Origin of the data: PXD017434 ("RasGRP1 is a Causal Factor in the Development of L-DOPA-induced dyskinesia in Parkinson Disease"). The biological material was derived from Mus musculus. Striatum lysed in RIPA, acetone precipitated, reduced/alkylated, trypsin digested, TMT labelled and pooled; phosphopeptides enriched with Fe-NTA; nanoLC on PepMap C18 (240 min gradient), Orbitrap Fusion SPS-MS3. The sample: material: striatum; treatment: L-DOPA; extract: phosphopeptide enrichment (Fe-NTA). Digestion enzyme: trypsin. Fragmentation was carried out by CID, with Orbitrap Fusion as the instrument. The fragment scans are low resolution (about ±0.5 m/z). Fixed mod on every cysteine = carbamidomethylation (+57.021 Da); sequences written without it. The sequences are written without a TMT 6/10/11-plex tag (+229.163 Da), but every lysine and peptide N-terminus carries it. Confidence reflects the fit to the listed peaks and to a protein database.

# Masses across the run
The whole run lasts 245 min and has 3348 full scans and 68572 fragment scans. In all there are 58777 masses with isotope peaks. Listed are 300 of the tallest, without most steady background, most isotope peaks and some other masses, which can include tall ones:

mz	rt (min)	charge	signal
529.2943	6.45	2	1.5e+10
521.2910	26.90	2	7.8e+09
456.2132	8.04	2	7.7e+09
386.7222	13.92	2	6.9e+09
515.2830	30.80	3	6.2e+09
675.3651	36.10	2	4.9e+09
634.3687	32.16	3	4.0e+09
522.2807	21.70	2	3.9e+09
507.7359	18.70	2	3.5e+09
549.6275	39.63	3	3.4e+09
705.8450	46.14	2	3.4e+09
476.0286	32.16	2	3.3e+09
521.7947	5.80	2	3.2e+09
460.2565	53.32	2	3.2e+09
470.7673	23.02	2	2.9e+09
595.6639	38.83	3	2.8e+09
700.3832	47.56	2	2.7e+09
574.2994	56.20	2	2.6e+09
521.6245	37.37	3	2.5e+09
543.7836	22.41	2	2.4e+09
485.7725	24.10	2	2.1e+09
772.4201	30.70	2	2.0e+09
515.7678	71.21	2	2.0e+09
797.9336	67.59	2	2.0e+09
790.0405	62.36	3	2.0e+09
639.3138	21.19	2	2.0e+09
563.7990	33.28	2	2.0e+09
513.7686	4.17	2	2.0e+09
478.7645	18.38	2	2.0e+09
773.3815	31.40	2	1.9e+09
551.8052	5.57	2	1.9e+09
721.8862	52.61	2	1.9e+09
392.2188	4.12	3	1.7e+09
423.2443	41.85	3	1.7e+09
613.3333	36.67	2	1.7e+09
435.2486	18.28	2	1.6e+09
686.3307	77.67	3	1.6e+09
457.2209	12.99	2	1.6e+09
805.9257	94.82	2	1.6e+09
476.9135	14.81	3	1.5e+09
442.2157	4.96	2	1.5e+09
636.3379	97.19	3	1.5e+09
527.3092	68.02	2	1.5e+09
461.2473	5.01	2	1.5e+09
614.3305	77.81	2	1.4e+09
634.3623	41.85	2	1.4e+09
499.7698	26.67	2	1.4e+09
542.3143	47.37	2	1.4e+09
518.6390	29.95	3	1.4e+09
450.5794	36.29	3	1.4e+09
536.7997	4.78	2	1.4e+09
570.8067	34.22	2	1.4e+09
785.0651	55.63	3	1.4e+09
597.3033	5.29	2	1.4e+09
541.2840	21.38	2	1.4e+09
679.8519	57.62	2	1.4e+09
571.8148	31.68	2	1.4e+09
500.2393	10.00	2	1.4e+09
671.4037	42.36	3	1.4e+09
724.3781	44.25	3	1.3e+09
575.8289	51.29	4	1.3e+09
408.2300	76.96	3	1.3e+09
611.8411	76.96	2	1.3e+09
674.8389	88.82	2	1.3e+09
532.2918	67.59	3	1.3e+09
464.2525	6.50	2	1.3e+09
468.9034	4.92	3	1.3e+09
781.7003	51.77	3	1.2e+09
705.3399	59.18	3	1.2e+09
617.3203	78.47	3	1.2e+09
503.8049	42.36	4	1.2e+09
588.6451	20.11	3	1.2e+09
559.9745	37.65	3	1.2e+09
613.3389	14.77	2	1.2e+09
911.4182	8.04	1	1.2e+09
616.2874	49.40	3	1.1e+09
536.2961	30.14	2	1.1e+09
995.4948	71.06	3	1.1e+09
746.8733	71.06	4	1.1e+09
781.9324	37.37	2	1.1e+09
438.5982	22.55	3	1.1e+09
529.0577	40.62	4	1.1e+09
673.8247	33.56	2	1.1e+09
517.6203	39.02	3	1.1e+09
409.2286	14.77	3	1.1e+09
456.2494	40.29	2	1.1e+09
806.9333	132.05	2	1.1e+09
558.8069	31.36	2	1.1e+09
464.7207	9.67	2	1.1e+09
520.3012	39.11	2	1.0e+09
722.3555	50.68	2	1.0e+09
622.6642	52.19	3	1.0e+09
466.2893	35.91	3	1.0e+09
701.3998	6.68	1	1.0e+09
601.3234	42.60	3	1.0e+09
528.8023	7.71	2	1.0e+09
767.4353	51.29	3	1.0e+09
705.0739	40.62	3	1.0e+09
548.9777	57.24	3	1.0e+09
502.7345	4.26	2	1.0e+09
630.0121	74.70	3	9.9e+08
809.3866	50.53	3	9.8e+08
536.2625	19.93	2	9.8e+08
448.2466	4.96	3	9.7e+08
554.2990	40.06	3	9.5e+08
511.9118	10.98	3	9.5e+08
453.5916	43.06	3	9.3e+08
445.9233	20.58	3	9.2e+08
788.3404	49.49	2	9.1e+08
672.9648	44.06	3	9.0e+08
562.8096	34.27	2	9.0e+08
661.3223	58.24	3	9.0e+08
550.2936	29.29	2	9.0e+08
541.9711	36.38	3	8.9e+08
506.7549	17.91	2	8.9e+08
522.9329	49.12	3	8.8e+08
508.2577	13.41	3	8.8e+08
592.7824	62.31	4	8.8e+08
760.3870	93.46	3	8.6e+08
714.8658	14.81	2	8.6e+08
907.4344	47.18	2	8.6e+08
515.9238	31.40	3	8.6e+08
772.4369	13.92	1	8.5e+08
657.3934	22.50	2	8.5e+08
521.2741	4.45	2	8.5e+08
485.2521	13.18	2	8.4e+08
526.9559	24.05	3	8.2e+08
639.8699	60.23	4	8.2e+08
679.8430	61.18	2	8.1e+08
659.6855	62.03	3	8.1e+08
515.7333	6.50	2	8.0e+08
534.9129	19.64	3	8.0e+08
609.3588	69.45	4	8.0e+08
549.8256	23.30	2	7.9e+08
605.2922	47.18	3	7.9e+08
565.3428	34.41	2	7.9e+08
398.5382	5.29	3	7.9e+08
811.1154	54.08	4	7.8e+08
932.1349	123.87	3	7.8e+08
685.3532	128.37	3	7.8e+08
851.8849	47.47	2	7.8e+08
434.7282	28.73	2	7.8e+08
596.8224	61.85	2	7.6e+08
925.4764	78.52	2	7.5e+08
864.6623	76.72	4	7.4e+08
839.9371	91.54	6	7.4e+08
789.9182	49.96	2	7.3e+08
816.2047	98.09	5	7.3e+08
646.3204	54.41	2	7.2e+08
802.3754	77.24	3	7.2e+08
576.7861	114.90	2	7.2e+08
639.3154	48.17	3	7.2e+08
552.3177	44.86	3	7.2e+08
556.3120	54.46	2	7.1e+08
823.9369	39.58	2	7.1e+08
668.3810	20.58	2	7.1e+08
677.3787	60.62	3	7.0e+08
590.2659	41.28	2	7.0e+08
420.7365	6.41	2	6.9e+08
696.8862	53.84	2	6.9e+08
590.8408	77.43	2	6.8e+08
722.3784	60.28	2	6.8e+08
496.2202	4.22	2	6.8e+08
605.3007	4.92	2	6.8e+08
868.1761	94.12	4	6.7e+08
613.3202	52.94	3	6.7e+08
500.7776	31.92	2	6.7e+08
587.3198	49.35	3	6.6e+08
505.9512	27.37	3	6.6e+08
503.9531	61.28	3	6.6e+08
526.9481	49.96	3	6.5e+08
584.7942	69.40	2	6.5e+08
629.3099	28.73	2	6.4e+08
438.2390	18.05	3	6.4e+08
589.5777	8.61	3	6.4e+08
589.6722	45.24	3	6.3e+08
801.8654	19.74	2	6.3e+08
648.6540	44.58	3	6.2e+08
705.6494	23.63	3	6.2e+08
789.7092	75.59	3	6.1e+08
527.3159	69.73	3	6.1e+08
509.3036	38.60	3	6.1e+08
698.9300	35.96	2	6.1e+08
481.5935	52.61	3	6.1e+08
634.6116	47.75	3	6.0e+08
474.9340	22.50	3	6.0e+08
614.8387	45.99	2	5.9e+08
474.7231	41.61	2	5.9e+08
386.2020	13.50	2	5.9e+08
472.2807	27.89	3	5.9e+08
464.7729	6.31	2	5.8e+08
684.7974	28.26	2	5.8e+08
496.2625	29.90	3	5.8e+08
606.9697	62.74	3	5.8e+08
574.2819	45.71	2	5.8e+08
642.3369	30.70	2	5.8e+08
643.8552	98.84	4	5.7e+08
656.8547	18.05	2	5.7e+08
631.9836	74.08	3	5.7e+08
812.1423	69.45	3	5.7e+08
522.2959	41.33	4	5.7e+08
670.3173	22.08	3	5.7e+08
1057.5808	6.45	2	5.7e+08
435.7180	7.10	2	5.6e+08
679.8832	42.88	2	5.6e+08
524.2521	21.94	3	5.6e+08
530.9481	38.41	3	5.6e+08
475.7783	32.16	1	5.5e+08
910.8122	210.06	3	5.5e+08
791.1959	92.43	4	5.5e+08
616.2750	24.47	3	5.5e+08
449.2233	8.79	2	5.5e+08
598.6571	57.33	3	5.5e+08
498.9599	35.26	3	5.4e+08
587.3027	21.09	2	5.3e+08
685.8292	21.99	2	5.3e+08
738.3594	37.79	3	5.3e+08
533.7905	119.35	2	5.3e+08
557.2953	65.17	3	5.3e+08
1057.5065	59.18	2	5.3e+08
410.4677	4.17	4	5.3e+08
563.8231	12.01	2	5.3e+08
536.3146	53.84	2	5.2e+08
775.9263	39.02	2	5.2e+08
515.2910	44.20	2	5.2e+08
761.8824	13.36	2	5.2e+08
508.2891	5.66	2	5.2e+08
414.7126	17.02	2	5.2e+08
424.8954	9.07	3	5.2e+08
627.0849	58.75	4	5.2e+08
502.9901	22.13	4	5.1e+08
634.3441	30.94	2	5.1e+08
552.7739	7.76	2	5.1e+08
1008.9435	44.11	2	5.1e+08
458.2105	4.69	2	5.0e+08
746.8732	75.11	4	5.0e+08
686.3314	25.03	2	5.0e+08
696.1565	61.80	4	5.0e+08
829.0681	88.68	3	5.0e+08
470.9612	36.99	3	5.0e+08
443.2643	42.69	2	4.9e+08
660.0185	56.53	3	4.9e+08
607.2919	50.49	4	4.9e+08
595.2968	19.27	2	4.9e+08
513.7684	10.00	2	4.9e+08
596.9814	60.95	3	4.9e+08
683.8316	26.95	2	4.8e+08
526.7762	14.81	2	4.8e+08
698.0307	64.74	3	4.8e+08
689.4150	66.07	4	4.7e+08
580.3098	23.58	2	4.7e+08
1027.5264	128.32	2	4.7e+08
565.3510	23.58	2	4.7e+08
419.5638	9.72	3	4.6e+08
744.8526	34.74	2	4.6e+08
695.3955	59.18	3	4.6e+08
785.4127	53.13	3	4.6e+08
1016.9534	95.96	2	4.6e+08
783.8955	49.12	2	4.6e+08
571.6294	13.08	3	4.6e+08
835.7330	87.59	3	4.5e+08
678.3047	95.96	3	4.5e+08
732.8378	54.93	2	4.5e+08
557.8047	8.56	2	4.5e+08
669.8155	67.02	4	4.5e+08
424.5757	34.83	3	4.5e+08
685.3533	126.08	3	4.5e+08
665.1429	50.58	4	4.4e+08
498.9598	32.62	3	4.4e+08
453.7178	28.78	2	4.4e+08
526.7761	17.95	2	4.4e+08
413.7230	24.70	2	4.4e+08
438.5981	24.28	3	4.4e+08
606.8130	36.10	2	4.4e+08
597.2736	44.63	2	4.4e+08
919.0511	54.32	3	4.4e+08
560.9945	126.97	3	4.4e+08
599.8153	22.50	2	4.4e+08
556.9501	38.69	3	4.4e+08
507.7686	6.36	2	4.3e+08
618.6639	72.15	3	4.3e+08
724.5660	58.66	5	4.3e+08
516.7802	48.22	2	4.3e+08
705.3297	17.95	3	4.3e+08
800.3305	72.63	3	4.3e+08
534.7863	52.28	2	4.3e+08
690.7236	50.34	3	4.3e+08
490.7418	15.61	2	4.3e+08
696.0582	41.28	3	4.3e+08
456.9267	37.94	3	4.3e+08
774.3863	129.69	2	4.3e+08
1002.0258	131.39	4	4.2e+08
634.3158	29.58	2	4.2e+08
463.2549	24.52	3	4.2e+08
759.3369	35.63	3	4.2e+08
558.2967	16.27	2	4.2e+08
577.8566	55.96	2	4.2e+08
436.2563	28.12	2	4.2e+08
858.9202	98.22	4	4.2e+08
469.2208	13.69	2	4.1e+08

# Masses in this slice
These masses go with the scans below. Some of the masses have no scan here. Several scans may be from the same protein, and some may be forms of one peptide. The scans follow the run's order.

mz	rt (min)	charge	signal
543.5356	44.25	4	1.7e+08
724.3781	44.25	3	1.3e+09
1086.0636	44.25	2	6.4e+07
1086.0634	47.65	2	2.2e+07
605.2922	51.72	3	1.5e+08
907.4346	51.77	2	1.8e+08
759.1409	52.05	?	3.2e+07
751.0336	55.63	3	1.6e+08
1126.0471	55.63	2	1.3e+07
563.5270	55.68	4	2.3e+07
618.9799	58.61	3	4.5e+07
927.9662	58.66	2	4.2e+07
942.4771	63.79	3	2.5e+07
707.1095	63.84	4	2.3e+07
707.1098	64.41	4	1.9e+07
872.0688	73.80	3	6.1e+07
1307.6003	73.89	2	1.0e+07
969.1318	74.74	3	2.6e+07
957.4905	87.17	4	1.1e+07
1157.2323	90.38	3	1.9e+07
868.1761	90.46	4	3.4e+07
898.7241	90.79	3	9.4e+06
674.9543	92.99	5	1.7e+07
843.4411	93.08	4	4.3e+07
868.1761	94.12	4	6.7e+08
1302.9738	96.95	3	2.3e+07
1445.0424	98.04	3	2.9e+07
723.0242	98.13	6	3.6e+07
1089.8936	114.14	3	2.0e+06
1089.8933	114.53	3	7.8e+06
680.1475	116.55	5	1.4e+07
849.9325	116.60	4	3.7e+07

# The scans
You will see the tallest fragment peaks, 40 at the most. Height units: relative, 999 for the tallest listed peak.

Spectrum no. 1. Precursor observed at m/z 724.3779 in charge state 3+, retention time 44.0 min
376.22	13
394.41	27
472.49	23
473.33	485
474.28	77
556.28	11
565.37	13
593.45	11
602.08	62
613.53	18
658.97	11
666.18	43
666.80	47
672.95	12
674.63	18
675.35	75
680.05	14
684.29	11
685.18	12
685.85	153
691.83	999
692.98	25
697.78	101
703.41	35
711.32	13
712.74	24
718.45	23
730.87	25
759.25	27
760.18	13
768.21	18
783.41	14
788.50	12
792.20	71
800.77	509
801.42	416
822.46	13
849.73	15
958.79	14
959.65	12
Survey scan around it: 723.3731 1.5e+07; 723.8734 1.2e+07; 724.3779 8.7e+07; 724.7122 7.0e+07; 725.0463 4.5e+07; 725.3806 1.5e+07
Fragment ions:
prec-H3PO4 3+ 691.83
b12-H3PO4 2+ 800.77
y2 473.33
y2 isotope 474.28
b8 2+ 602.08
b3 2+ 394.41
b10 2+ 730.87
prec-H2O 3+ 718.45
Hits:
1. KAEGAGTEEEGT[+79.9663]PK (prob. 0.99)
Protein: Brain acid soluble protein 1 (Basp1, Q91XV3)

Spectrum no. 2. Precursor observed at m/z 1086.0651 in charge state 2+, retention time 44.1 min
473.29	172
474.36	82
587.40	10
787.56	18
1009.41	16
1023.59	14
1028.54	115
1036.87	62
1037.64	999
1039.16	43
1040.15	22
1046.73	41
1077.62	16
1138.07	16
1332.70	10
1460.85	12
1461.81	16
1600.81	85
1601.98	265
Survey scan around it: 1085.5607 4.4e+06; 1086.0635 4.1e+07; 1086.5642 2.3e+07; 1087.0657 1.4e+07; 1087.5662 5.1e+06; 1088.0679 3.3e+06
Fragment ions:
y2 473.29
b12-H3PO4 1600.81
b3 787.56
b10 1460.85
b1 587.40
Hits:
1. KAEGAGTEEEGT[+79.9663]PK (prob. 0.90)
Protein: Brain acid soluble protein 1 (Basp1, Q91XV3)

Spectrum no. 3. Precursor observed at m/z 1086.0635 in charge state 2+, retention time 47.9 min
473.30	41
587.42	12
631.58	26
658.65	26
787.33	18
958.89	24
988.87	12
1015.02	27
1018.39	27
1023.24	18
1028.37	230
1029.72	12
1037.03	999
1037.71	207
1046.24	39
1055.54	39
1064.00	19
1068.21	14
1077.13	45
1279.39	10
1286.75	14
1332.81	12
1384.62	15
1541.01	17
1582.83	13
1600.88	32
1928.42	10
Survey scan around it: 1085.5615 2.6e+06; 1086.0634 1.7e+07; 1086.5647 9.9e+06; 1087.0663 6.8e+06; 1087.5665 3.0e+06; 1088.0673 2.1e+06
Fragment ions:
prec-H3PO4 2+ 1037.03
prec-H2O 2+ 1077.13
y2 473.30
b7-H3PO4 1055.54
b12-H3PO4 1600.88
y7 1018.39
y4 631.58
b2 658.65
y11-H3PO4 1286.75
b1 587.42
Hits:
1. KAEGAGT[+79.9663]EEEGTPK (prob. 0.90)
Protein: Brain acid soluble protein 1 (Basp1, Q91XV3)

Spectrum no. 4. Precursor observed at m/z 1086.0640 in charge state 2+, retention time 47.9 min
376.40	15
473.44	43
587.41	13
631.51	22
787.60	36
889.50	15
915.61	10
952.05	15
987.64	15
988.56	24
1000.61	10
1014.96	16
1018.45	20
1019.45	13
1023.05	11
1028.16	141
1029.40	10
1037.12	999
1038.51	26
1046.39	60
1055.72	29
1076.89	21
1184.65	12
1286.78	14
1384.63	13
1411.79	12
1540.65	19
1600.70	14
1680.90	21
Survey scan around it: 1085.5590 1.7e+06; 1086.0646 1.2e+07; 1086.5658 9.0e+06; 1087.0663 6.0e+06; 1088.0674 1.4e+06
The same precursor as scan 3 and at about the same time. The peaks in common include scan 3's y2, y4 and y7.
Fragment ions:
prec-H3PO4 2+ 1037.12
y2 473.44
b3 787.60
b7-H3PO4 1055.72
y4 631.51
b12-H2O 1680.90
y7 1018.45
y1 376.40
y6 889.50
y11-H3PO4 1286.78
y7 isotope 1019.45
b8-H3PO4 1184.65
b9 1411.79
y7-H2O 1000.61
b5 915.61
Hits:
1. KAEGAGT[+79.9663]EEEGTPK (prob. 0.99)
Protein: Brain acid soluble protein 1 (Basp1, Q91XV3)

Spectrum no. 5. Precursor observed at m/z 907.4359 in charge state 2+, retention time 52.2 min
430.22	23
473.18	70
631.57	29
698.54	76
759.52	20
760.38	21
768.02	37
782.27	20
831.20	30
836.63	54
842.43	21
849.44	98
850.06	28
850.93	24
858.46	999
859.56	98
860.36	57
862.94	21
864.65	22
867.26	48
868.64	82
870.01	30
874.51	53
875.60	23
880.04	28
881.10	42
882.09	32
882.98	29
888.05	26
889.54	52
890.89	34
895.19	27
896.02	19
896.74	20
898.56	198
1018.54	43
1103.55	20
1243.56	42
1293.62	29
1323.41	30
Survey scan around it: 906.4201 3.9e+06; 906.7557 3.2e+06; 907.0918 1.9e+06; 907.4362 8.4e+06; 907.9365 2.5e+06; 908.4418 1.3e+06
Against scan 3, this peptide measures about 357.26 Da lighter. Recurring here: scan 3's y2, y4 and y7.
Fragment ions:
prec-H3PO4 2+ 858.46
prec-H2O 2+ 898.56
b6-H3PO4 698.54
y2 473.18
y6 889.54
y7 1018.54
b11-H3PO4 1243.56
b11-H2O 1323.41
y4 631.57
b2 430.22
y5 760.38
Hits:
1. AEGAGT[+79.9663]EEEGTPK (prob. 0.99)
Protein: Brain acid soluble protein 1 (Basp1, Q91XV3)

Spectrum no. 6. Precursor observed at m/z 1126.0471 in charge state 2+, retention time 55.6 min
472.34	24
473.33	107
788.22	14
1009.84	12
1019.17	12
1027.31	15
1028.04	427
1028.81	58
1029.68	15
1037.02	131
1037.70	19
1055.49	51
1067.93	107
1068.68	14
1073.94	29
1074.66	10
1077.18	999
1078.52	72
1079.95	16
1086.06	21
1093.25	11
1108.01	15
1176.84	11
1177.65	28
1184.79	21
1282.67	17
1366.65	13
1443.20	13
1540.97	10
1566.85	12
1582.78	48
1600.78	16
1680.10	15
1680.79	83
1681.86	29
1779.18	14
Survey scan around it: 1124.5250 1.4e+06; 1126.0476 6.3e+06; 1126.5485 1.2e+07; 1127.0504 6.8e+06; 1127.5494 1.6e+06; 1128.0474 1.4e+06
Fragment ions:
prec-H3PO4 2+ 1077.18
y2 473.33
b12-H3PO4 1680.79
b7-H3PO4 1055.49
b12-H3PO4 isotope 1681.86
b8-H3PO4 1184.79
b8 1282.67
y11-H3PO4 1366.65
y13-H3PO4 1566.85
Hits:
1. KAEGAGT[+79.9663]EEEGT[+79.9663]PK (prob. 0.90)
Protein: Brain acid soluble protein 1 (Basp1, Q91XV3)

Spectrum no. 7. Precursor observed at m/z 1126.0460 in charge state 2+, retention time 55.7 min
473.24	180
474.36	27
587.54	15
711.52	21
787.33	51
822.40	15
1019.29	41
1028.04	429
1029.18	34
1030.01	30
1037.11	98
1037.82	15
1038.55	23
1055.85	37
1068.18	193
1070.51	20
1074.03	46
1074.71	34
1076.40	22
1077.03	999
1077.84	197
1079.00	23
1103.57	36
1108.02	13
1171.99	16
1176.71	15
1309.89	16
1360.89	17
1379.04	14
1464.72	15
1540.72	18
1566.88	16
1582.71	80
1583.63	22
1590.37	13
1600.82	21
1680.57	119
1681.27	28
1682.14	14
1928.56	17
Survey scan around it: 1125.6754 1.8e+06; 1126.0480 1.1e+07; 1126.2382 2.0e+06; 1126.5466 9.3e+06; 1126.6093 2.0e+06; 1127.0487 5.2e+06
Compared with scan 2, the neutral mass is about 79.96 Da heavier. The peaks in common include that scan's b3 and y2. Shifted by that mass: that scan's b10 to 1540.72.
Fragment ions:
prec-H3PO4 2+ 1077.03
y2 473.24
b12-H3PO4 1680.57
b3 787.33
b7-H3PO4 1055.85
y2 isotope 474.36
y4 711.52
b10 1540.72
Hits:
1. KAEGAGT[+79.9663]EEEGT[+79.9663]PK (prob. 0.90)
Protein: Brain acid soluble protein 1 (Basp1, Q91XV3)

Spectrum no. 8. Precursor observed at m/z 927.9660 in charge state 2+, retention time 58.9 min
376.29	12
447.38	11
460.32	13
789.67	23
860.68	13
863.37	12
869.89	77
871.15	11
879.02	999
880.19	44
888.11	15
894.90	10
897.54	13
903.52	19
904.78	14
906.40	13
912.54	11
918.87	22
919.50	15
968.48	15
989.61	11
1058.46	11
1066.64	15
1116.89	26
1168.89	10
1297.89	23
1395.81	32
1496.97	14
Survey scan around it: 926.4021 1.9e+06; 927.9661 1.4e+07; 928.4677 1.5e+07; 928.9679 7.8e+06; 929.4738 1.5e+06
Fragment ions:
prec-H3PO4 2+ 879.02
y12 1395.81
y6 789.67
y12-H3PO4 1297.89
prec-H2O 2+ 918.87
b8 1066.64
b8-H3PO4 968.48
b7-H3PO4 897.54
Hits:
1. ETPAAS[+79.9663]EAPSSAAK (prob. 0.95)
Protein: Brain acid soluble protein 1 (Basp1, Q91XV3)

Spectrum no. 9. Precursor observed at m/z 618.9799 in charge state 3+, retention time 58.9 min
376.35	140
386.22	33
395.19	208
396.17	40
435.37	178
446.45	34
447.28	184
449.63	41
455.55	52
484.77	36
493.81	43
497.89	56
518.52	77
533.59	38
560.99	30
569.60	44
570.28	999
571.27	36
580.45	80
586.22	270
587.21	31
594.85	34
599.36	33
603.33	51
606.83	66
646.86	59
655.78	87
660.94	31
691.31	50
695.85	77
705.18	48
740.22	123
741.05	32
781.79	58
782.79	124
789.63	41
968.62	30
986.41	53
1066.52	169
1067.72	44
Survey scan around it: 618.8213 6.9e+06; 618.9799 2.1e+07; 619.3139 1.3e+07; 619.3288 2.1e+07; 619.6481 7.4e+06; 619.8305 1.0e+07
Fragment ions:
y6 2+ 395.19
y2 447.28
b8 1066.52
y1 376.35
b13 2+ or y13-H2O 2+ 740.22
b12-H3PO4 2+ 655.78
y3 518.52
y6 789.63
b8-H3PO4 2+ 484.77
b8-H3PO4 968.62
Hits:
1. ET[+79.9663]PAASEAPSSAAK (prob. 0.45)
2. ETPAAS[+79.9663]EAPSSAAK (prob. 0.40)
3. anything else (prob. 0.15)
Localization is not certain.
Protein: Brain acid soluble protein 1 (Basp1, Q91XV3)

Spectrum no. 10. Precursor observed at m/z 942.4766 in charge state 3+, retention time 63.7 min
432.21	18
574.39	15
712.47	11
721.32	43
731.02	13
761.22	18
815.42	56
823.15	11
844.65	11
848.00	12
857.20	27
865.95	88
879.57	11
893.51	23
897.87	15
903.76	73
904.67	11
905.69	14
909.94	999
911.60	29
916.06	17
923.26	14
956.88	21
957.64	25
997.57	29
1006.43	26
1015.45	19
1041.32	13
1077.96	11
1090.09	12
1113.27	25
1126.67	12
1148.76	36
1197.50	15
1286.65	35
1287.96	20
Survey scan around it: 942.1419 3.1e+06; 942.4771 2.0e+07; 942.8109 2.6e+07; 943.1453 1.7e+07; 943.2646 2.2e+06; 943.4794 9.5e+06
Fragment ions:
prec-H3PO4 3+ 909.94
y13 2+ 865.95
y6 815.42
b11-H3PO4 2+ 721.32
y20-H3PO4 2+ 1148.76
y11 1286.65
b16 2+ 1006.43
y19-H3PO4 2+ 1113.27
b16-H3PO4 2+ 956.88
Hits:
1. SDAAPAAS[+79.9663]DSKPSSAEPAPSSK (prob. 0.95)
Protein: Brain acid soluble protein 1 (Basp1, Q91XV3)

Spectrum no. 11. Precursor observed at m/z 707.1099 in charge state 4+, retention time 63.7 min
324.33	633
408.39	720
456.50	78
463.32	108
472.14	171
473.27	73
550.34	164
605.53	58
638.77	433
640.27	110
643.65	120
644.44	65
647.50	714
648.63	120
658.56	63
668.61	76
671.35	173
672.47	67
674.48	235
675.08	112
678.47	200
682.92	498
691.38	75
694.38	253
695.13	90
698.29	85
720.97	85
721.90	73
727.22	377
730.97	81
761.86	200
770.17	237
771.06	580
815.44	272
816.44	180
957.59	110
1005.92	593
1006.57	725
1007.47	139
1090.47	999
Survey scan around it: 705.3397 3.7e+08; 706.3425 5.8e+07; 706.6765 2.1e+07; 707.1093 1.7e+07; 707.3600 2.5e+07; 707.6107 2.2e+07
Fragment ions:
b18 2+ 1090.47
y6 2+ 408.39
y4 647.50
y4 2+ 324.33
b16 2+ or b17-H3PO4 2+ 1005.92
prec-H3PO4 4+ 682.92
y6 815.44
b12-H3PO4 2+ or b11 2+ 770.17
b11-NH3 2+ or b11-H2O 2+ 761.86
y6 isotope 816.44
b5 671.35
y3 550.34
y11 2+ 643.65
y4 isotope 648.63
y2 463.32
b5 isotope 672.47
Hits:
1. SDAAPAAS[+79.9663]DSKPSSAEPAPSSK (prob. 0.50)
2. SDAAPAASDS[+79.9663]KPSSAEPAPSSK (prob. 0.25)
3. anything else (prob. 0.25)
Localization is not certain.
Protein: Brain acid soluble protein 1 (Basp1, Q91XV3), if the peptide is right

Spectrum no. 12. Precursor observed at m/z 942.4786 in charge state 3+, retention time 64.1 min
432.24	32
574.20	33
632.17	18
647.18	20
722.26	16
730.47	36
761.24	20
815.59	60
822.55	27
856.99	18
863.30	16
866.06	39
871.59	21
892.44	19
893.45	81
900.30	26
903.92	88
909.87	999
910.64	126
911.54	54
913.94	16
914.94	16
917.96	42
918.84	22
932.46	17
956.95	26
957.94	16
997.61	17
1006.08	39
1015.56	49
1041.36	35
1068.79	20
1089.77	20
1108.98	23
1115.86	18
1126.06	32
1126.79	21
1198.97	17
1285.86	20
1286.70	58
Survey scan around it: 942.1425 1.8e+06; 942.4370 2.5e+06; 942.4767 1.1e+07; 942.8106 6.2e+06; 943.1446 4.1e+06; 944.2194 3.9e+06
Fragment ions:
prec-H3PO4 3+ 909.87
y6 815.59
y11 1286.70
y8 1015.56
y13 2+ 866.06
b18-H3PO4 2+ 1041.36
b4 574.20
b2 432.24
y12 2+ 822.55
b16-H3PO4 2+ 956.95
y18 2+ 1126.79
Hits:
1. SDAAPAAS[+79.9663]DSKPSSAEPAPSSK (prob. 0.45)
2. SDAAPAASDS[+79.9663]KPSSAEPAPSSK (prob. 0.30)
3. SDAAPAASDSKPSS[+79.9663]AEPAPSSK (prob. 0.10)
4. anything else (prob. 0.15)
Localization is not certain.
Protein: Brain acid soluble protein 1 (Basp1, Q91XV3)

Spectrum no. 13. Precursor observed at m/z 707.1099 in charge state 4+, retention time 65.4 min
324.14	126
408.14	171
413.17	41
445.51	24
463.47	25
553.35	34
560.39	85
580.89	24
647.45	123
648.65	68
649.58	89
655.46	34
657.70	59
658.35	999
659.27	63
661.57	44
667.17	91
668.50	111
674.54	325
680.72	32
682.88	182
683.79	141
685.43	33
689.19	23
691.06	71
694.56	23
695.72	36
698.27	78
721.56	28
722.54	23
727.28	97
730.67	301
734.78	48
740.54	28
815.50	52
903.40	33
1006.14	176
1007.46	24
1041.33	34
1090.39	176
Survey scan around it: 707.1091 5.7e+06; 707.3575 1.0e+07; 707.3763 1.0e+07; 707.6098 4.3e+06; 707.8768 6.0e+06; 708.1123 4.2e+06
Fragment ions:
b11 2+ 730.67
prec-H3PO4 4+ 682.88
b18 2+ 1090.39
b16 2+ 1006.14
y6 2+ 408.14
y4 2+ 324.14
y4 647.45
y6 815.50
b18-H3PO4 2+ 1041.33
y2 463.47
Hits:
1. SDAAPAASDSKPSS[+79.9663]AEPAPSSK (prob. 0.35)
2. SDAAPAASDSKPS[+79.9663]SAEPAPSSK (prob. 0.30)
3. SDAAPAAS[+79.9663]DSKPSSAEPAPSSK (prob. 0.10)
4. SDAAPAASDS[+79.9663]KPSSAEPAPSSK (prob. 0.10)
5. anything else (prob. 0.15)
Localization is not certain.
Protein: Brain acid soluble protein 1 (Basp1, Q91XV3)

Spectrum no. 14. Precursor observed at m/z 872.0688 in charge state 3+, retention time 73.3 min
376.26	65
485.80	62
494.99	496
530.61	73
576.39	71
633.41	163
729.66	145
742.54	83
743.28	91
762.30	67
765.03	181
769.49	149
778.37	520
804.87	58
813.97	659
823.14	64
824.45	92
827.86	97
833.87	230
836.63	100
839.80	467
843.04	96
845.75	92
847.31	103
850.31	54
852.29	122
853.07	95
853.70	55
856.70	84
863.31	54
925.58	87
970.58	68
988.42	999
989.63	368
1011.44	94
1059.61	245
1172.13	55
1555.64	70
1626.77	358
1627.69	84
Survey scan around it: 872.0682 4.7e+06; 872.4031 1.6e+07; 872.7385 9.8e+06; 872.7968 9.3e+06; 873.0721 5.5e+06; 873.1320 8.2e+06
Fragment ions:
y7 988.42
b16 2+ 813.97
b15 2+ or b6-H2O 778.37
y7 2+ 494.99
prec-H3PO4 3+ 839.80
b16 1626.77
y8 1059.61
b16-H3PO4 2+ 765.03
y4 633.41
b15-H2O 2+ 769.49
b15-H3PO4 2+ 729.66
y16-H2O 2+ 836.63
y16 2+ 845.75
b7 925.58
b16 isotope 1627.69
y14-H2O 2+ 742.54
y8 2+ 530.61
y3 576.39
b15 1555.64
y7-H2O 970.58
y1 376.26
y7-H2O 2+ 485.80
b16-H2O 2+ 804.87
Hits:
1. AGEAS[+79.9663]AESTGAADGAAPEEGEAK (prob. 0.50)
2. AGEASAES[+79.9663]TGAADGAAPEEGEAK (prob. 0.25)
3. AGEASAEST[+79.9663]GAADGAAPEEGEAK (prob. 0.15)
Localization is not certain.
Protein: Brain acid soluble protein 1 (Basp1, Q91XV3)

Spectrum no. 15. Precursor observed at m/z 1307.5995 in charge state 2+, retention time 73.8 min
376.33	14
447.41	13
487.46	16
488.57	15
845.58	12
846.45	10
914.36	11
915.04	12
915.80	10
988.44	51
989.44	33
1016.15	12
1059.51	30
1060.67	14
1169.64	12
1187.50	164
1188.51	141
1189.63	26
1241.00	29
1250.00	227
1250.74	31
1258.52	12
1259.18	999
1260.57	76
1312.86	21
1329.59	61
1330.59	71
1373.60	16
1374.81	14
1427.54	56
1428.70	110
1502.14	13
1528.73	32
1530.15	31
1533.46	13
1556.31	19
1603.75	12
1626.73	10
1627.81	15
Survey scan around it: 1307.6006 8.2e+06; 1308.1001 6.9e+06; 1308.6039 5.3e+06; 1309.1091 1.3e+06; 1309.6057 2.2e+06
Fragment ions:
y10 1187.50
y10 isotope 1188.51
b13-H3PO4 1329.59
b13 1427.54
y7 988.44
y7 isotope 989.44
b16-H3PO4 1528.73
y8 1059.51
y1 376.33
y8 isotope 1060.67
b8-H3PO4 914.36
b16 1626.73
Hits:
1. AGEASAES[+79.9663]TGAADGAAPEEGEAK (prob. 0.60)
2. AGEASAEST[+79.9663]GAADGAAPEEGEAK (prob. 0.25)
3. AGEAS[+79.9663]AESTGAADGAAPEEGEAK (prob. 0.15)
Localization is not certain.
Protein: Brain acid soluble protein 1 (Basp1, Q91XV3)

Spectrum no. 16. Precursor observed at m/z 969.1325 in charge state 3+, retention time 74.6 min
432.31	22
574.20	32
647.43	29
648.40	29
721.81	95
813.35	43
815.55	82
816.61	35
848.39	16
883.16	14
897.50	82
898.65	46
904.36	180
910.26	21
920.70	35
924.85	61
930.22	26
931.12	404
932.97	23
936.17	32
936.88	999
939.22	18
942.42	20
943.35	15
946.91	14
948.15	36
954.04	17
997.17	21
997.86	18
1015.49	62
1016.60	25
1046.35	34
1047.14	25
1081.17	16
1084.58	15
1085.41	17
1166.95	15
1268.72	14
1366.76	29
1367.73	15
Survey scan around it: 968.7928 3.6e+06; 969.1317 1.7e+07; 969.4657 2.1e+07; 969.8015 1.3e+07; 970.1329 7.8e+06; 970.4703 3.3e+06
Fragment ions:
prec-H3PO4 3+ 936.88
b11-H3PO4 2+ 721.81
y6 815.55
y6 isotope 816.61
b4 574.20
y4 647.43
y11 1366.76
b2 432.31
b16-H3PO4 2+ 997.17
y11 isotope 1367.73
y11-H3PO4 1268.72
Hits:
1. SDAAPAASDS[+79.9663]KPSS[+79.9663]AEPAPSSK (prob. 0.35)
2. SDAAPAASDS[+79.9663]KPS[+79.9663]SAEPAPSSK (prob. 0.25)
3. SDAAPAAS[+79.9663]DSKPSS[+79.9663]AEPAPSSK (prob. 0.15)
4. SDAAPAAS[+79.9663]DSKPS[+79.9663]SAEPAPSSK (prob. 0.10)
Localization is not certain.
Protein: Brain acid soluble protein 1 (Basp1, Q91XV3)

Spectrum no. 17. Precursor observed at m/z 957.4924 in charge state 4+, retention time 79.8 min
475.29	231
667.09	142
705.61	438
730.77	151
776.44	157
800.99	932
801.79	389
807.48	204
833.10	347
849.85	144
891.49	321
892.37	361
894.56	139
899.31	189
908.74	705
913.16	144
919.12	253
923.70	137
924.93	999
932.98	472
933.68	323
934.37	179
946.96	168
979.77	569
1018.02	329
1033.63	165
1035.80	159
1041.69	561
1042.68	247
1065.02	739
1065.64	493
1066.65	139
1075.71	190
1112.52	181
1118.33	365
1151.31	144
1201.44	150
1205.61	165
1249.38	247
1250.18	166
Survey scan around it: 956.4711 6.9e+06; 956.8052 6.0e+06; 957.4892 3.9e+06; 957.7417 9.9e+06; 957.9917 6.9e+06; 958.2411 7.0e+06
Fragment ions:
b12-H3PO4 2+ or b17-H3PO4 3+ 800.99
y16 2+ 1065.02
b19 3+ 908.74
b22 3+ 979.77
b24 3+ 1041.69
prec-H3PO4 4+ 932.98
y4 705.61
b26 3+ 1118.33
y19 3+ or b18-H3PO4 3+ 833.10
b23 3+ 1018.02
y6 891.49
y21 3+ 919.12
b18-H3PO4 2+ or b17 2+ 1249.38
y2 475.29
y8 1033.63
y5 776.44
b10 2+ 730.77
b27 3+ 1151.31
b12 2+ or b13-H3PO4 2+ 849.85
Hits:
1. KAEGAGTEEEGT[+79.9663]PKESEPQAAADATEVK (prob. 0.80)
2. KAEGAGT[+79.9663]EEEGTPKESEPQAAADATEVK (prob. 0.10)
Localization is not certain.
Protein: Brain acid soluble protein 1 (Basp1, Q91XV3)

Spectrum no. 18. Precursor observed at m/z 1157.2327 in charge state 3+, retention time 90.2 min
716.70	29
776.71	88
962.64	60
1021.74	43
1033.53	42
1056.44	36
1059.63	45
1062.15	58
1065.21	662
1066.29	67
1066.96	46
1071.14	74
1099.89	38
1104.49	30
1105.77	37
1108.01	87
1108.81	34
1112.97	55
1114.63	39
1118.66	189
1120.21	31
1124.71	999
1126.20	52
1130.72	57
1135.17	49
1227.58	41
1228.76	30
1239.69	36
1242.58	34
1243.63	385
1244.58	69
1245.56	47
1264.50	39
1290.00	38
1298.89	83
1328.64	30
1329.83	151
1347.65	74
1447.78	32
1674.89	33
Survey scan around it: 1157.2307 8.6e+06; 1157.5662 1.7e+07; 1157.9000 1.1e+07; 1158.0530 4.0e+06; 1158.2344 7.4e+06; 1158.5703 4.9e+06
Fragment ions:
prec-H3PO4 3+ 1124.71
y16 2+ 1065.21
b11-H3PO4 1243.63
y11 1329.83
y5 776.71
b22-H3PO4 2+ 1298.89
b22 2+ 1347.65
b11-H3PO4 isotope 1244.58
y7 962.64
b16-H2O 2+ 1062.15
y8 1033.53
y20-H3PO4 2+ 1264.50
y14 1674.89
Hits:
1. AEGAGTEEEGT[+79.9663]PKESEPQAAADATEVK (prob. 0.85)
2. anything else (prob. 0.15)
Protein: Brain acid soluble protein 1 (Basp1, Q91XV3)

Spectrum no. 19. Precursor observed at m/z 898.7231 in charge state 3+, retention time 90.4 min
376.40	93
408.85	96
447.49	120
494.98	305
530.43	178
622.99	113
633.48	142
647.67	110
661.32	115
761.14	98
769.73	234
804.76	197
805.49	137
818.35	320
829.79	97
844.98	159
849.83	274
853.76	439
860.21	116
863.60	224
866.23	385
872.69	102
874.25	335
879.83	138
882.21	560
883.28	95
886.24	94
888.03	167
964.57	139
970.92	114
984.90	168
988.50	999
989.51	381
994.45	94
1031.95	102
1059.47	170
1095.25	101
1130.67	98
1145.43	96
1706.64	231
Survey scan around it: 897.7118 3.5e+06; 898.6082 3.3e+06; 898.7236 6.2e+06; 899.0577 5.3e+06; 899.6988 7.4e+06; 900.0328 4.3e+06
Fragment ions:
y7 988.50
b16 2+ 853.76
prec-H3PO4 3+ 866.23
y7 isotope 989.51
b15 2+ 818.35
y7 2+ 494.98
b15-H3PO4 2+ 769.73
b16 1706.64
b16-H3PO4 2+ 804.76
y8 2+ or a4 530.43
y8 1059.47
b16-H2O 2+ 844.98
y4 633.48
y2 447.49
b11 2+ 661.32
b12-H3PO4 2+ 647.67
y9 1130.67
b8-H3PO4 994.45
y1 376.40
Hits:
1. AGEAS[+79.9663]AES[+79.9663]TGAADGAAPEEGEAK (prob. 0.55)
2. AGEAS[+79.9663]AEST[+79.9663]GAADGAAPEEGEAK (prob. 0.20)
3. AGEASAES[+79.9663]T[+79.9663]GAADGAAPEEGEAK (prob. 0.15)
Localization is not certain.
Protein: Brain acid soluble protein 1 (Basp1, Q91XV3)

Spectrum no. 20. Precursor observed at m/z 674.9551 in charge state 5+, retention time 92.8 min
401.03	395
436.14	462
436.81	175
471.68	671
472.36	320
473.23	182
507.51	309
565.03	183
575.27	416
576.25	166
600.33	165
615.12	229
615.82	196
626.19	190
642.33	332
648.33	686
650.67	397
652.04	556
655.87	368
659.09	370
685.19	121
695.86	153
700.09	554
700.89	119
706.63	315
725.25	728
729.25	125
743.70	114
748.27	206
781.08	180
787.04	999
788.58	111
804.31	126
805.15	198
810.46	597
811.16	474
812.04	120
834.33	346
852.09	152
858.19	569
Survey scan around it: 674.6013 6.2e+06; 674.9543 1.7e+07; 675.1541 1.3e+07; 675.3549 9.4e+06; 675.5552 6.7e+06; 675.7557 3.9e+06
Fragment ions:
y14 3+ 787.04
b3 575.27
b11 2+ 650.67
y16 3+ 834.33
b3 isotope 576.25
Hits:
1. ESEPQAAADATEVKES[+79.9663]TEEKPK (prob. 0.50)
2. ESEPQAAADATEVKEST[+79.9663]EEKPK (prob. 0.30)
3. ESEPQAAADAT[+79.9663]EVKESTEEKPK (prob. 0.10)
Localization is not certain.
Protein: Brain acid soluble protein 1 (Basp1, Q91XV3)

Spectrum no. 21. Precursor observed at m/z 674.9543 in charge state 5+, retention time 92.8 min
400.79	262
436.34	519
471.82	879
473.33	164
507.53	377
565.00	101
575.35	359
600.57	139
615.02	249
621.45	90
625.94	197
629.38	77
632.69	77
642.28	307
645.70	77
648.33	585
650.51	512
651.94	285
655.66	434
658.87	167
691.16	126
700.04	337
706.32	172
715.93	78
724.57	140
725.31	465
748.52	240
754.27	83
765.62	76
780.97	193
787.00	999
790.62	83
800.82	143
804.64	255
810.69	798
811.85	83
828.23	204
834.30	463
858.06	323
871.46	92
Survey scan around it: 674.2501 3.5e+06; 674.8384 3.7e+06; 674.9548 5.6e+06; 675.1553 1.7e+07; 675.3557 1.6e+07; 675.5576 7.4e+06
Fragment ions:
y14 3+ 787.00
y15 3+ 810.69
y16 3+ 834.30
prec-H3PO4 5+ 655.66
b3 575.35
y17 3+ 858.06
y13 3+ 748.52
b12-H2O 2+ 706.32
y2 473.33
y11 3+ 691.16
b6 871.46
Hits:
1. ESEPQAAADATEVKES[+79.9663]TEEKPK (prob. 0.40)
2. ESEPQAAADAT[+79.9663]EVKESTEEKPK (prob. 0.35)
3. ESEPQAAADATEVKEST[+79.9663]EEKPK (prob. 0.20)
Localization is not certain.
Protein: Brain acid soluble protein 1 (Basp1, Q91XV3)

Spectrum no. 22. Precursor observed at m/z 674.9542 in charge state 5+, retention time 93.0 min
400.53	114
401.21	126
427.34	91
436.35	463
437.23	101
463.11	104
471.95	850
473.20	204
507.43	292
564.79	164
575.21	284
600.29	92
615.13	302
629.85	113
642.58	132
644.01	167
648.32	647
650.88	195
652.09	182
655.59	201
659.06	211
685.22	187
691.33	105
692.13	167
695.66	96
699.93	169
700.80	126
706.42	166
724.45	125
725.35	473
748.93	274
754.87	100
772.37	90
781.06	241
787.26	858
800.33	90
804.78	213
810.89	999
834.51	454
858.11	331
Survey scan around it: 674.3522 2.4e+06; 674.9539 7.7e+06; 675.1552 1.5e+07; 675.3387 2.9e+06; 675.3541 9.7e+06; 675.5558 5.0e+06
Fragment ions:
y16 3+ 834.51
y17 3+ 858.11
b3 575.21
y2 473.20
prec-H3PO4 5+ 655.59
b11 2+ 650.88
b5 800.33
Hits:
1. ESEPQAAADATEVKES[+79.9663]TEEKPK (prob. 0.50)
2. ESEPQAAADATEVKEST[+79.9663]EEKPK (prob. 0.30)
3. ESEPQAAADAT[+79.9663]EVKESTEEKPK (prob. 0.10)
Localization is not certain.
Protein: Brain acid soluble protein 1 (Basp1, Q91XV3)

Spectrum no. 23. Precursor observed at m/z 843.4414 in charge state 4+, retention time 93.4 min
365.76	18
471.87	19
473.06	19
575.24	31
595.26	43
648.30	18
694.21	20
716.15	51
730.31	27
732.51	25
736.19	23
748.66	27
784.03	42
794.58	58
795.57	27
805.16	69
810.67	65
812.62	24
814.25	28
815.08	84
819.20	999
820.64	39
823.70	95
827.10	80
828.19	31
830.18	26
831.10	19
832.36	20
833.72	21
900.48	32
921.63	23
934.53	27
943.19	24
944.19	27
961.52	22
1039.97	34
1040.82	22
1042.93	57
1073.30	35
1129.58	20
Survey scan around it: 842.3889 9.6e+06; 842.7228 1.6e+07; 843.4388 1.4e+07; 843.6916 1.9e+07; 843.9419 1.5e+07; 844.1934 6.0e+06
Fragment ions:
prec-H3PO4 4+ 819.20
b19-H3PO4 3+ 815.08
y13-H3PO4 2+ 1073.30
b3 575.24
y3-H2O 812.62
Hits:
1. ESEPQAAADATEVKES[+79.9663]TEEKPK (prob. 0.60)
2. ESEPQAAADAT[+79.9663]EVKESTEEKPK (prob. 0.25)
3. ESEPQAAADATEVKEST[+79.9663]EEKPK (prob. 0.10)
Localization is not certain.
Protein: Brain acid soluble protein 1 (Basp1, Q91XV3)

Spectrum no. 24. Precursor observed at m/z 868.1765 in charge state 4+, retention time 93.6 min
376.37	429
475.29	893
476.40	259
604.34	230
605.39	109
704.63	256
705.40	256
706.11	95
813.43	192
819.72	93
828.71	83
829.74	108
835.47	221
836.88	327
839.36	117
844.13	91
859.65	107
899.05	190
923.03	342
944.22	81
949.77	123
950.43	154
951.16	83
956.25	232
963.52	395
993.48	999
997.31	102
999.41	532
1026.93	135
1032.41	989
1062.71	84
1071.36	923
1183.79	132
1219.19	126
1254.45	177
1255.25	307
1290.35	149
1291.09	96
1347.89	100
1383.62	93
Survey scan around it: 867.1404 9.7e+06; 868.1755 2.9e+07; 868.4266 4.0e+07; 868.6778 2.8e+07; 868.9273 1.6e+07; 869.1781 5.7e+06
Fragment ions:
b16 2+ 1071.36
y2 475.29
y1 376.37
b14 2+ 923.03
y2 isotope 476.40
y4 705.40
y16-H3PO4 3+ or y15 3+ 704.63
y3 604.34
y13 2+ 813.43
b20 2+ 1254.45
b21 2+ 1290.35
b18 2+ 1183.79
b19 2+ 1219.19
y3 isotope 605.39
b22 2+ 1347.89
b23 2+ 1383.62
prec-H3PO4 4+ 844.13
Hits:
1. AEGAGTEEEGTPKES[+79.9663]EPQAAADATEVK (prob. 0.40)
2. AEGAGTEEEGT[+79.9663]PKESEPQAAADATEVK (prob. 0.30)
3. AEGAGT[+79.9663]EEEGTPKESEPQAAADATEVK (prob. 0.25)
Localization is not certain.
Protein: Brain acid soluble protein 1 (Basp1, Q91XV3)

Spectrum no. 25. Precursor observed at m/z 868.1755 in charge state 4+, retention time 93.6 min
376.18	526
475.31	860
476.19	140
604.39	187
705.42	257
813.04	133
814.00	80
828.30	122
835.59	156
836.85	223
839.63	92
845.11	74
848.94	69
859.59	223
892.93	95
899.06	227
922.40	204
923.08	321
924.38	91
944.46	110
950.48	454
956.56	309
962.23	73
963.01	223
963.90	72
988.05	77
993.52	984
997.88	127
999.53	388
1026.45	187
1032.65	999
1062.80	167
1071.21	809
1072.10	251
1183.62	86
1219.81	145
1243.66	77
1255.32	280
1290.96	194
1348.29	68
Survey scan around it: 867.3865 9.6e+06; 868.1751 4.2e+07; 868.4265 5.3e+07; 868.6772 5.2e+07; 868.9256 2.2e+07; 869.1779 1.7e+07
Fragment ions:
y2 475.31
b16 2+ 1071.21
y1 376.18
y4 705.42
b14 2+ 963.01
y3 604.39
y2 isotope 476.19
y7-H2O 944.46
b18 2+ 1183.62
b11-H3PO4 1243.66
Hits:
1. AEGAGTEEEGT[+79.9663]PKESEPQAAADATEVK (prob. 0.45)
2. AEGAGT[+79.9663]EEEGTPKESEPQAAADATEVK (prob. 0.40)
3. AEGAGTEEEGTPKES[+79.9663]EPQAAADATEVK (prob. 0.05)
Localization is not certain.
Protein: Brain acid soluble protein 1 (Basp1, Q91XV3)

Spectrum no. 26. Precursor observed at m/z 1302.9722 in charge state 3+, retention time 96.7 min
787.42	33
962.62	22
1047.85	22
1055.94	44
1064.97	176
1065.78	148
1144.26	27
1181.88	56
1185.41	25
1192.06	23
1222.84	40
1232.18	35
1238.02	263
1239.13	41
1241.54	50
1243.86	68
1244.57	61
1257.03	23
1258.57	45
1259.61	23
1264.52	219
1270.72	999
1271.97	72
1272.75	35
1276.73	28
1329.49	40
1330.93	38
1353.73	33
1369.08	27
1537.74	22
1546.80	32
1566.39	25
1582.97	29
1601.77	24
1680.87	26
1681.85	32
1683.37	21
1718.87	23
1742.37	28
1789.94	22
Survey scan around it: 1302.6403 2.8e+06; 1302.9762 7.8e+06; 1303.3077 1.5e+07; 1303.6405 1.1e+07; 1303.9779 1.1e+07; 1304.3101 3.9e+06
Fragment ions:
prec-H3PO4 3+ 1270.72
b8-H2O or y20-H3PO4 2+ 1264.52
y16 2+ 1064.97
b3 787.42
b24 2+ 1601.77
Hits:
1. KAEGAGT[+79.9663]EEEGT[+79.9663]PKESEPQAAADATEVK (prob. 0.70)
2. KAEGAGTEEEGT[+79.9663]PKES[+79.9663]EPQAAADATEVK (prob. 0.20)
3. anything else (prob. 0.10)
Localization is not certain.
Protein: Brain acid soluble protein 1 (Basp1, Q91XV3)

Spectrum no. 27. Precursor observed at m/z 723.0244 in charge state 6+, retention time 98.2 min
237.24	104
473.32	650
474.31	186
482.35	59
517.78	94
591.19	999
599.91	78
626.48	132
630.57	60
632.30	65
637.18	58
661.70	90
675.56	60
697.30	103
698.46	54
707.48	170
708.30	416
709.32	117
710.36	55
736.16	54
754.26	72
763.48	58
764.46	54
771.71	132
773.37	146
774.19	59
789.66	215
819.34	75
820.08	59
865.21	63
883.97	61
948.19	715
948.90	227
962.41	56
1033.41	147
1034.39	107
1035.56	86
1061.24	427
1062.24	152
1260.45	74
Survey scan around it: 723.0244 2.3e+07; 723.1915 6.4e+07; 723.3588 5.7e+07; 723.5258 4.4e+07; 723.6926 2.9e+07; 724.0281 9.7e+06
Fragment ions:
b6 2+ or y11 2+ 591.19
b13 2+ 948.19
y2 473.32
b15 2+ 1061.24
y2 isotope 474.31
y12 2+ 626.48
y2 2+ 237.24
y14 2+ 697.30
b11 2+ 819.34
b12 2+ 883.97
Hits:
1. AEPEKS[+79.9663]EGAAEEQPEPAPAPEQEAAAPGPAAGGEAPK (prob. 0.90)
Protein: Brain acid soluble protein 1 (Basp1, Q91XV3)

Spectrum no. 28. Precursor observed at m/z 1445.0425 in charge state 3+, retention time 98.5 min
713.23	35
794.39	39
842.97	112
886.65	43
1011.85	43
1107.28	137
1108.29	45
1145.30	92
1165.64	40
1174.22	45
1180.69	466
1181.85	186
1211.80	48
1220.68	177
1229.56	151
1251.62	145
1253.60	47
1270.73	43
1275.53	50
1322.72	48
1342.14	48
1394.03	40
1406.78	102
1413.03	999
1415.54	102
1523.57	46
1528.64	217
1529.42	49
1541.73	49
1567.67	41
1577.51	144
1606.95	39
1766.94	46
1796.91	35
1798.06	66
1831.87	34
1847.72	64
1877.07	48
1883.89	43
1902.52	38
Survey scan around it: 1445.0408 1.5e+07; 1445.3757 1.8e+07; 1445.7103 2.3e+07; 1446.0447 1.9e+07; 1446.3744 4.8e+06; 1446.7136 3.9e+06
Fragment ions:
y11 or b6 1180.69
b26-H3PO4 2+ 1528.64
b19 2+ 1229.56
y12 1251.62
y31 2+ or b26 2+ 1577.51
y22 2+ 1107.28
b17 2+ 1145.30
b25 2+ 1541.73
b21 2+ 1342.14
y18 1877.07
y13 1322.72
b12 1766.94
y14 1394.03
b13-H3PO4 1796.91
Hits:
1. AEPEKS[+79.9663]EGAAEEQPEPAPAPEQEAAAPGPAAGGEAPK (prob. 0.90)
Protein: Brain acid soluble protein 1 (Basp1, Q91XV3)

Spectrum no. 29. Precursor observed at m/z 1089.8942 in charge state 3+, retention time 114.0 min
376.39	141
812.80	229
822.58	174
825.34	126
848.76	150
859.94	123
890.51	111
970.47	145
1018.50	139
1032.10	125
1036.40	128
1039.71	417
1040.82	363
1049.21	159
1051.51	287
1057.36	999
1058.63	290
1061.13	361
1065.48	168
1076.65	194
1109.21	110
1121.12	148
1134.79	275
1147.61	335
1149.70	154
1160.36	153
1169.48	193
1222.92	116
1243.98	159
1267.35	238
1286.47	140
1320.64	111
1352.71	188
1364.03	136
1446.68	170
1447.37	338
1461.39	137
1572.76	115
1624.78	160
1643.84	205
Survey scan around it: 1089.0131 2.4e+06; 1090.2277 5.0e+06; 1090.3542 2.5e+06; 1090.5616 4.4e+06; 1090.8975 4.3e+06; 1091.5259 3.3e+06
Fragment ions:
prec-H3PO4 3+ 1057.36
y19 2+ 1061.13
b11 1147.61
y8-H2O 1058.63
y25-H3PO4 2+ 1267.35
y14 2+ 812.80
b16 1643.84
y8 1076.65
b27-H2O 2+ 1352.71
b16 2+ 822.58
b29 2+ 1446.68
y14 1624.78
y15 2+ 848.76
y1 376.39
b10 1018.50
b15 1572.76
Hits:
1. APAPAAPAAAEPQAEAPAAAAS[+79.9663]SEQSVAVK (prob. 0.40)
2. APAPAAPAAAEPQAEAPAAAASSEQS[+79.9663]VAVK (prob. 0.25)
3. APAPAAPAAAEPQAEAPAAAASS[+79.9663]EQSVAVK (prob. 0.25)
Localization is not certain.
Protein: Brain acid soluble protein 1 (Basp1, Q91XV3)

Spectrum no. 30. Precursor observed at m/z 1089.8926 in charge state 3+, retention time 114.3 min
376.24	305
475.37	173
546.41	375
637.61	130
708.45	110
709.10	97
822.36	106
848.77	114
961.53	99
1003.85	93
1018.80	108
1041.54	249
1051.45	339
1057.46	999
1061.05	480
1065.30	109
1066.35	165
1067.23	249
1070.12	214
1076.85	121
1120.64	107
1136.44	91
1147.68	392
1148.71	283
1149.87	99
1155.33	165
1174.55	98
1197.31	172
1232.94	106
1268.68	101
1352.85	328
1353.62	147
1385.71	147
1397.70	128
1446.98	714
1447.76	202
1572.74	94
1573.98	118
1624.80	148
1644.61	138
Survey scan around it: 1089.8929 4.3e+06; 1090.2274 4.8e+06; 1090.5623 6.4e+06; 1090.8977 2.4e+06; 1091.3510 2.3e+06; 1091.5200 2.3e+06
Fragment ions:
prec-H3PO4 3+ 1057.46
b29 2+ 1446.98
y19 2+ 1061.05
b11 1147.68
y3 546.41
b27-H2O 2+ 1352.85
y1 376.24
b11 isotope 1148.71
y2 475.37
y14 1624.80
y11 1385.71
y15 2+ 848.77
b6 708.45
b16 2+ 822.36
b25 2+ 1268.68
b15 1572.74
Hits:
1. APAPAAPAAAEPQAEAPAAAAS[+79.9663]SEQSVAVK (prob. 0.60)
2. APAPAAPAAAEPQAEAPAAAASS[+79.9663]EQSVAVK (prob. 0.20)
3. APAPAAPAAAEPQAEAPAAAASSEQS[+79.9663]VAVK (prob. 0.10)
Localization is not certain.
Protein: Brain acid soluble protein 1 (Basp1, Q91XV3)

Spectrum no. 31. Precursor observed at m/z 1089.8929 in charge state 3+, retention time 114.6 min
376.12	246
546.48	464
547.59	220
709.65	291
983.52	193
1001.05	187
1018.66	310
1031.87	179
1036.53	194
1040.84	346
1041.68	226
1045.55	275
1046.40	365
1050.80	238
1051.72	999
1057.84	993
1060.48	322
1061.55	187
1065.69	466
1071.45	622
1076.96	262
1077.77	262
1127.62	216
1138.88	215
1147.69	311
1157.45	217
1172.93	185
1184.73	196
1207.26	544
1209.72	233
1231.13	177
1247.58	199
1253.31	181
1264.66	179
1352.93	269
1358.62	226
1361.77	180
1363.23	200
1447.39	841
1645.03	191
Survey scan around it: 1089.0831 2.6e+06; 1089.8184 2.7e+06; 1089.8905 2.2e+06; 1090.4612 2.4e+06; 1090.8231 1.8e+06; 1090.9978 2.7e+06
Fragment ions:
y3 546.48
b11 1147.69
b10 1018.66
b27-H2O 2+ 1352.93
y20-H3PO4 2+ 1076.96
y3 isotope 547.59
b27 2+ 1361.77
Hits:
1. APAPAAPAAAEPQAEAPAAAAS[+79.9663]SEQSVAVK (prob. 0.30)
2. APAPAAPAAAEPQAEAPAAAASSEQS[+79.9663]VAVK (prob. 0.15)
3. APAPAAPAAAEPQAEAPAAAASS[+79.9663]EQSVAVK (prob. 0.15)
4. anything else (prob. 0.40)
Localization is not certain.
Protein: Brain acid soluble protein 1 (Basp1, Q91XV3), if the peptide is right

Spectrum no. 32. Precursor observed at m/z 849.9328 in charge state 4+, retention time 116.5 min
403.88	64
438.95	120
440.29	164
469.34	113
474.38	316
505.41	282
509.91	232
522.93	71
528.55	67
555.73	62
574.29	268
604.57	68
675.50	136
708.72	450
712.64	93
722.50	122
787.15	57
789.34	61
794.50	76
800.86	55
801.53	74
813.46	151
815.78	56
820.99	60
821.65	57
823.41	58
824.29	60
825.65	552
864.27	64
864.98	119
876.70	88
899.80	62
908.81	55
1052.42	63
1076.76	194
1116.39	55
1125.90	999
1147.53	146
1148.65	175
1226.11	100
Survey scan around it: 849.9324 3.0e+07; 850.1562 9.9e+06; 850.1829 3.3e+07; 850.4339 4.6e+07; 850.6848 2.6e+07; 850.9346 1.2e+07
Fragment ions:
y20 2+ 1125.90
prec-H3PO4 4+ 825.65
b6 708.72
b9 2+ 474.38
y2 505.41
b10 2+ 509.91
y20-H3PO4 2+ 1076.76
b16-H2O 2+ 813.46
b11 1147.53
y4 675.50
y11 2+ or b14 2+ 722.50
b8 2+ 438.95
b3 469.34
b8 876.70
y3 604.57
y16-H3PO4 2+ 864.27
b15 2+ 787.15
Hits:
1. APAPAAPAAAEPQAEAPAAAASSEQS[+79.9663]VAVKE (prob. 0.40)
2. APAPAAPAAAEPQAEAPAAAAS[+79.9663]SEQSVAVKE (prob. 0.25)
3. APAPAAPAAAEPQAEAPAAAASS[+79.9663]EQSVAVKE (prob. 0.25)
Localization is not certain.
Protein: Brain acid soluble protein 1 (Basp1, Q91XV3)

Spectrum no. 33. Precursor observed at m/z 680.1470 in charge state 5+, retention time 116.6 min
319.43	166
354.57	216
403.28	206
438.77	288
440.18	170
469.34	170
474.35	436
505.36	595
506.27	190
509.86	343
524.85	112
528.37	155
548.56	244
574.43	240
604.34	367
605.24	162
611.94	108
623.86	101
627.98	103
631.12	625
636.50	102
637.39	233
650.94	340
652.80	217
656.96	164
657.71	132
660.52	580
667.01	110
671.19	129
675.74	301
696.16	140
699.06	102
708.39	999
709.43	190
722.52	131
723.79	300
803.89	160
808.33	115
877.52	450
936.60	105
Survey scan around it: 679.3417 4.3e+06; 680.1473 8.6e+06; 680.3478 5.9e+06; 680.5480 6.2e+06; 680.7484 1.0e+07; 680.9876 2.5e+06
Fragment ions:
b6 708.39
y2 505.36
prec-H3PO4 5+ 660.52
y15 2+ 877.52
y3 604.34
b10 2+ 509.86
b5 637.39
b6 isotope 709.43
y2 isotope 506.27
b3 469.34
y3 isotope 605.24
y11 2+ or b14 2+ 722.52
Hits:
1. APAPAAPAAAEPQAEAPAAAASSEQS[+79.9663]VAVKE (prob. 0.40)
2. APAPAAPAAAEPQAEAPAAAAS[+79.9663]SEQSVAVKE (prob. 0.25)
3. APAPAAPAAAEPQAEAPAAAASS[+79.9663]EQSVAVKE (prob. 0.25)
Localization is not certain.
Protein: Brain acid soluble protein 1 (Basp1, Q91XV3)

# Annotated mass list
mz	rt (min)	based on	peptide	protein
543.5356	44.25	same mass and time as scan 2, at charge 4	KAEGAGTEEEGT[+79.9663]PK	Basp1
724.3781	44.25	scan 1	KAEGAGTEEEGT[+79.9663]PK	Basp1
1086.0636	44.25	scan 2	KAEGAGTEEEGT[+79.9663]PK	Basp1
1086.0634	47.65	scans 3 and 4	KAEGAGT[+79.9663]EEEGTPK	Basp1
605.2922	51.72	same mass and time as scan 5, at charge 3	AEGAGT[+79.9663]EEEGTPK	Basp1
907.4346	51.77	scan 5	AEGAGT[+79.9663]EEEGTPK	Basp1
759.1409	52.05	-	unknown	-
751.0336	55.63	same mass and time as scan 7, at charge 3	KAEGAGT[+79.9663]EEEGT[+79.9663]PK	Basp1
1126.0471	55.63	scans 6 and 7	KAEGAGT[+79.9663]EEEGT[+79.9663]PK	Basp1
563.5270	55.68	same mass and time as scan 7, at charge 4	KAEGAGT[+79.9663]EEEGT[+79.9663]PK	Basp1
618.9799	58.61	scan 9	ET[+79.9663]PAASEAPSSAAK (site uncertain)	Basp1
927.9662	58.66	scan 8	ETPAAS[+79.9663]EAPSSAAK	Basp1
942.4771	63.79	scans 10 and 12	SDAAPAAS[+79.9663]DSKPSSAEPAPSSK	Basp1
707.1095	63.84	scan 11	SDAAPAAS[+79.9663]DSKPSSAEPAPSSK (uncertain)	Basp1, if the peptide is right
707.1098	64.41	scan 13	SDAAPAASDSKPSS[+79.9663]AEPAPSSK (site uncertain)	Basp1
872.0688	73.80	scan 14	AGEAS[+79.9663]AESTGAADGAAPEEGEAK (site uncertain)	Basp1
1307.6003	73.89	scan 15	AGEASAES[+79.9663]TGAADGAAPEEGEAK (site uncertain)	Basp1
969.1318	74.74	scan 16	SDAAPAASDS[+79.9663]KPSS[+79.9663]AEPAPSSK (site uncertain)	Basp1
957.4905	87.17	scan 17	KAEGAGTEEEGT[+79.9663]PKESEPQAAADATEVK (site uncertain)	Basp1
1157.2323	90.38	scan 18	AEGAGTEEEGT[+79.9663]PKESEPQAAADATEVK	Basp1
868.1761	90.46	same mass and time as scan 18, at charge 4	AEGAGTEEEGT[+79.9663]PKESEPQAAADATEVK	Basp1
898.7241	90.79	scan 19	AGEAS[+79.9663]AES[+79.9663]TGAADGAAPEEGEAK (site uncertain)	Basp1
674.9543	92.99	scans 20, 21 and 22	ESEPQAAADATEVKES[+79.9663]TEEKPK (site uncertain)	Basp1
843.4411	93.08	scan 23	ESEPQAAADATEVKES[+79.9663]TEEKPK (site uncertain)	Basp1
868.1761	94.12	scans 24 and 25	AEGAGTEEEGT[+79.9663]PKESEPQAAADATEVK (site uncertain)	Basp1
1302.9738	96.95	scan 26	KAEGAGT[+79.9663]EEEGT[+79.9663]PKESEPQAAADATEVK (site uncertain)	Basp1
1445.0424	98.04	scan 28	AEPEKS[+79.9663]EGAAEEQPEPAPAPEQEAAAPGPAAGGEAPK	Basp1
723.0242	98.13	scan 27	AEPEKS[+79.9663]EGAAEEQPEPAPAPEQEAAAPGPAAGGEAPK	Basp1
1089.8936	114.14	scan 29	APAPAAPAAAEPQAEAPAAAAS[+79.9663]SEQSVAVK (site uncertain)	Basp1
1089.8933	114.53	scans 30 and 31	APAPAAPAAAEPQAEAPAAAAS[+79.9663]SEQSVAVK (site uncertain)	Basp1
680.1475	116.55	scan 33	APAPAAPAAAEPQAEAPAAAASSEQS[+79.9663]VAVKE (site uncertain)	Basp1
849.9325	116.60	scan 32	APAPAAPAAAEPQAEAPAAAASSEQS[+79.9663]VAVKE (site uncertain)	Basp1

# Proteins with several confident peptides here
- Scans 1, 2, 3, 4, 5, 6, 7, 8, 9, 10, 12, 13, 14, 15, 16, 17, 18, 19, 20, 21, 22, 23, 24, 25, 26, 27, 28, 29, 30, 32 and 33: 11 peptides of Brain acid soluble protein 1 (Basp1, Q91XV3). These scans cover residues 25-60, 87-146 and 160-226 of its 226 residues. Scans 11 and 31 may belong here too.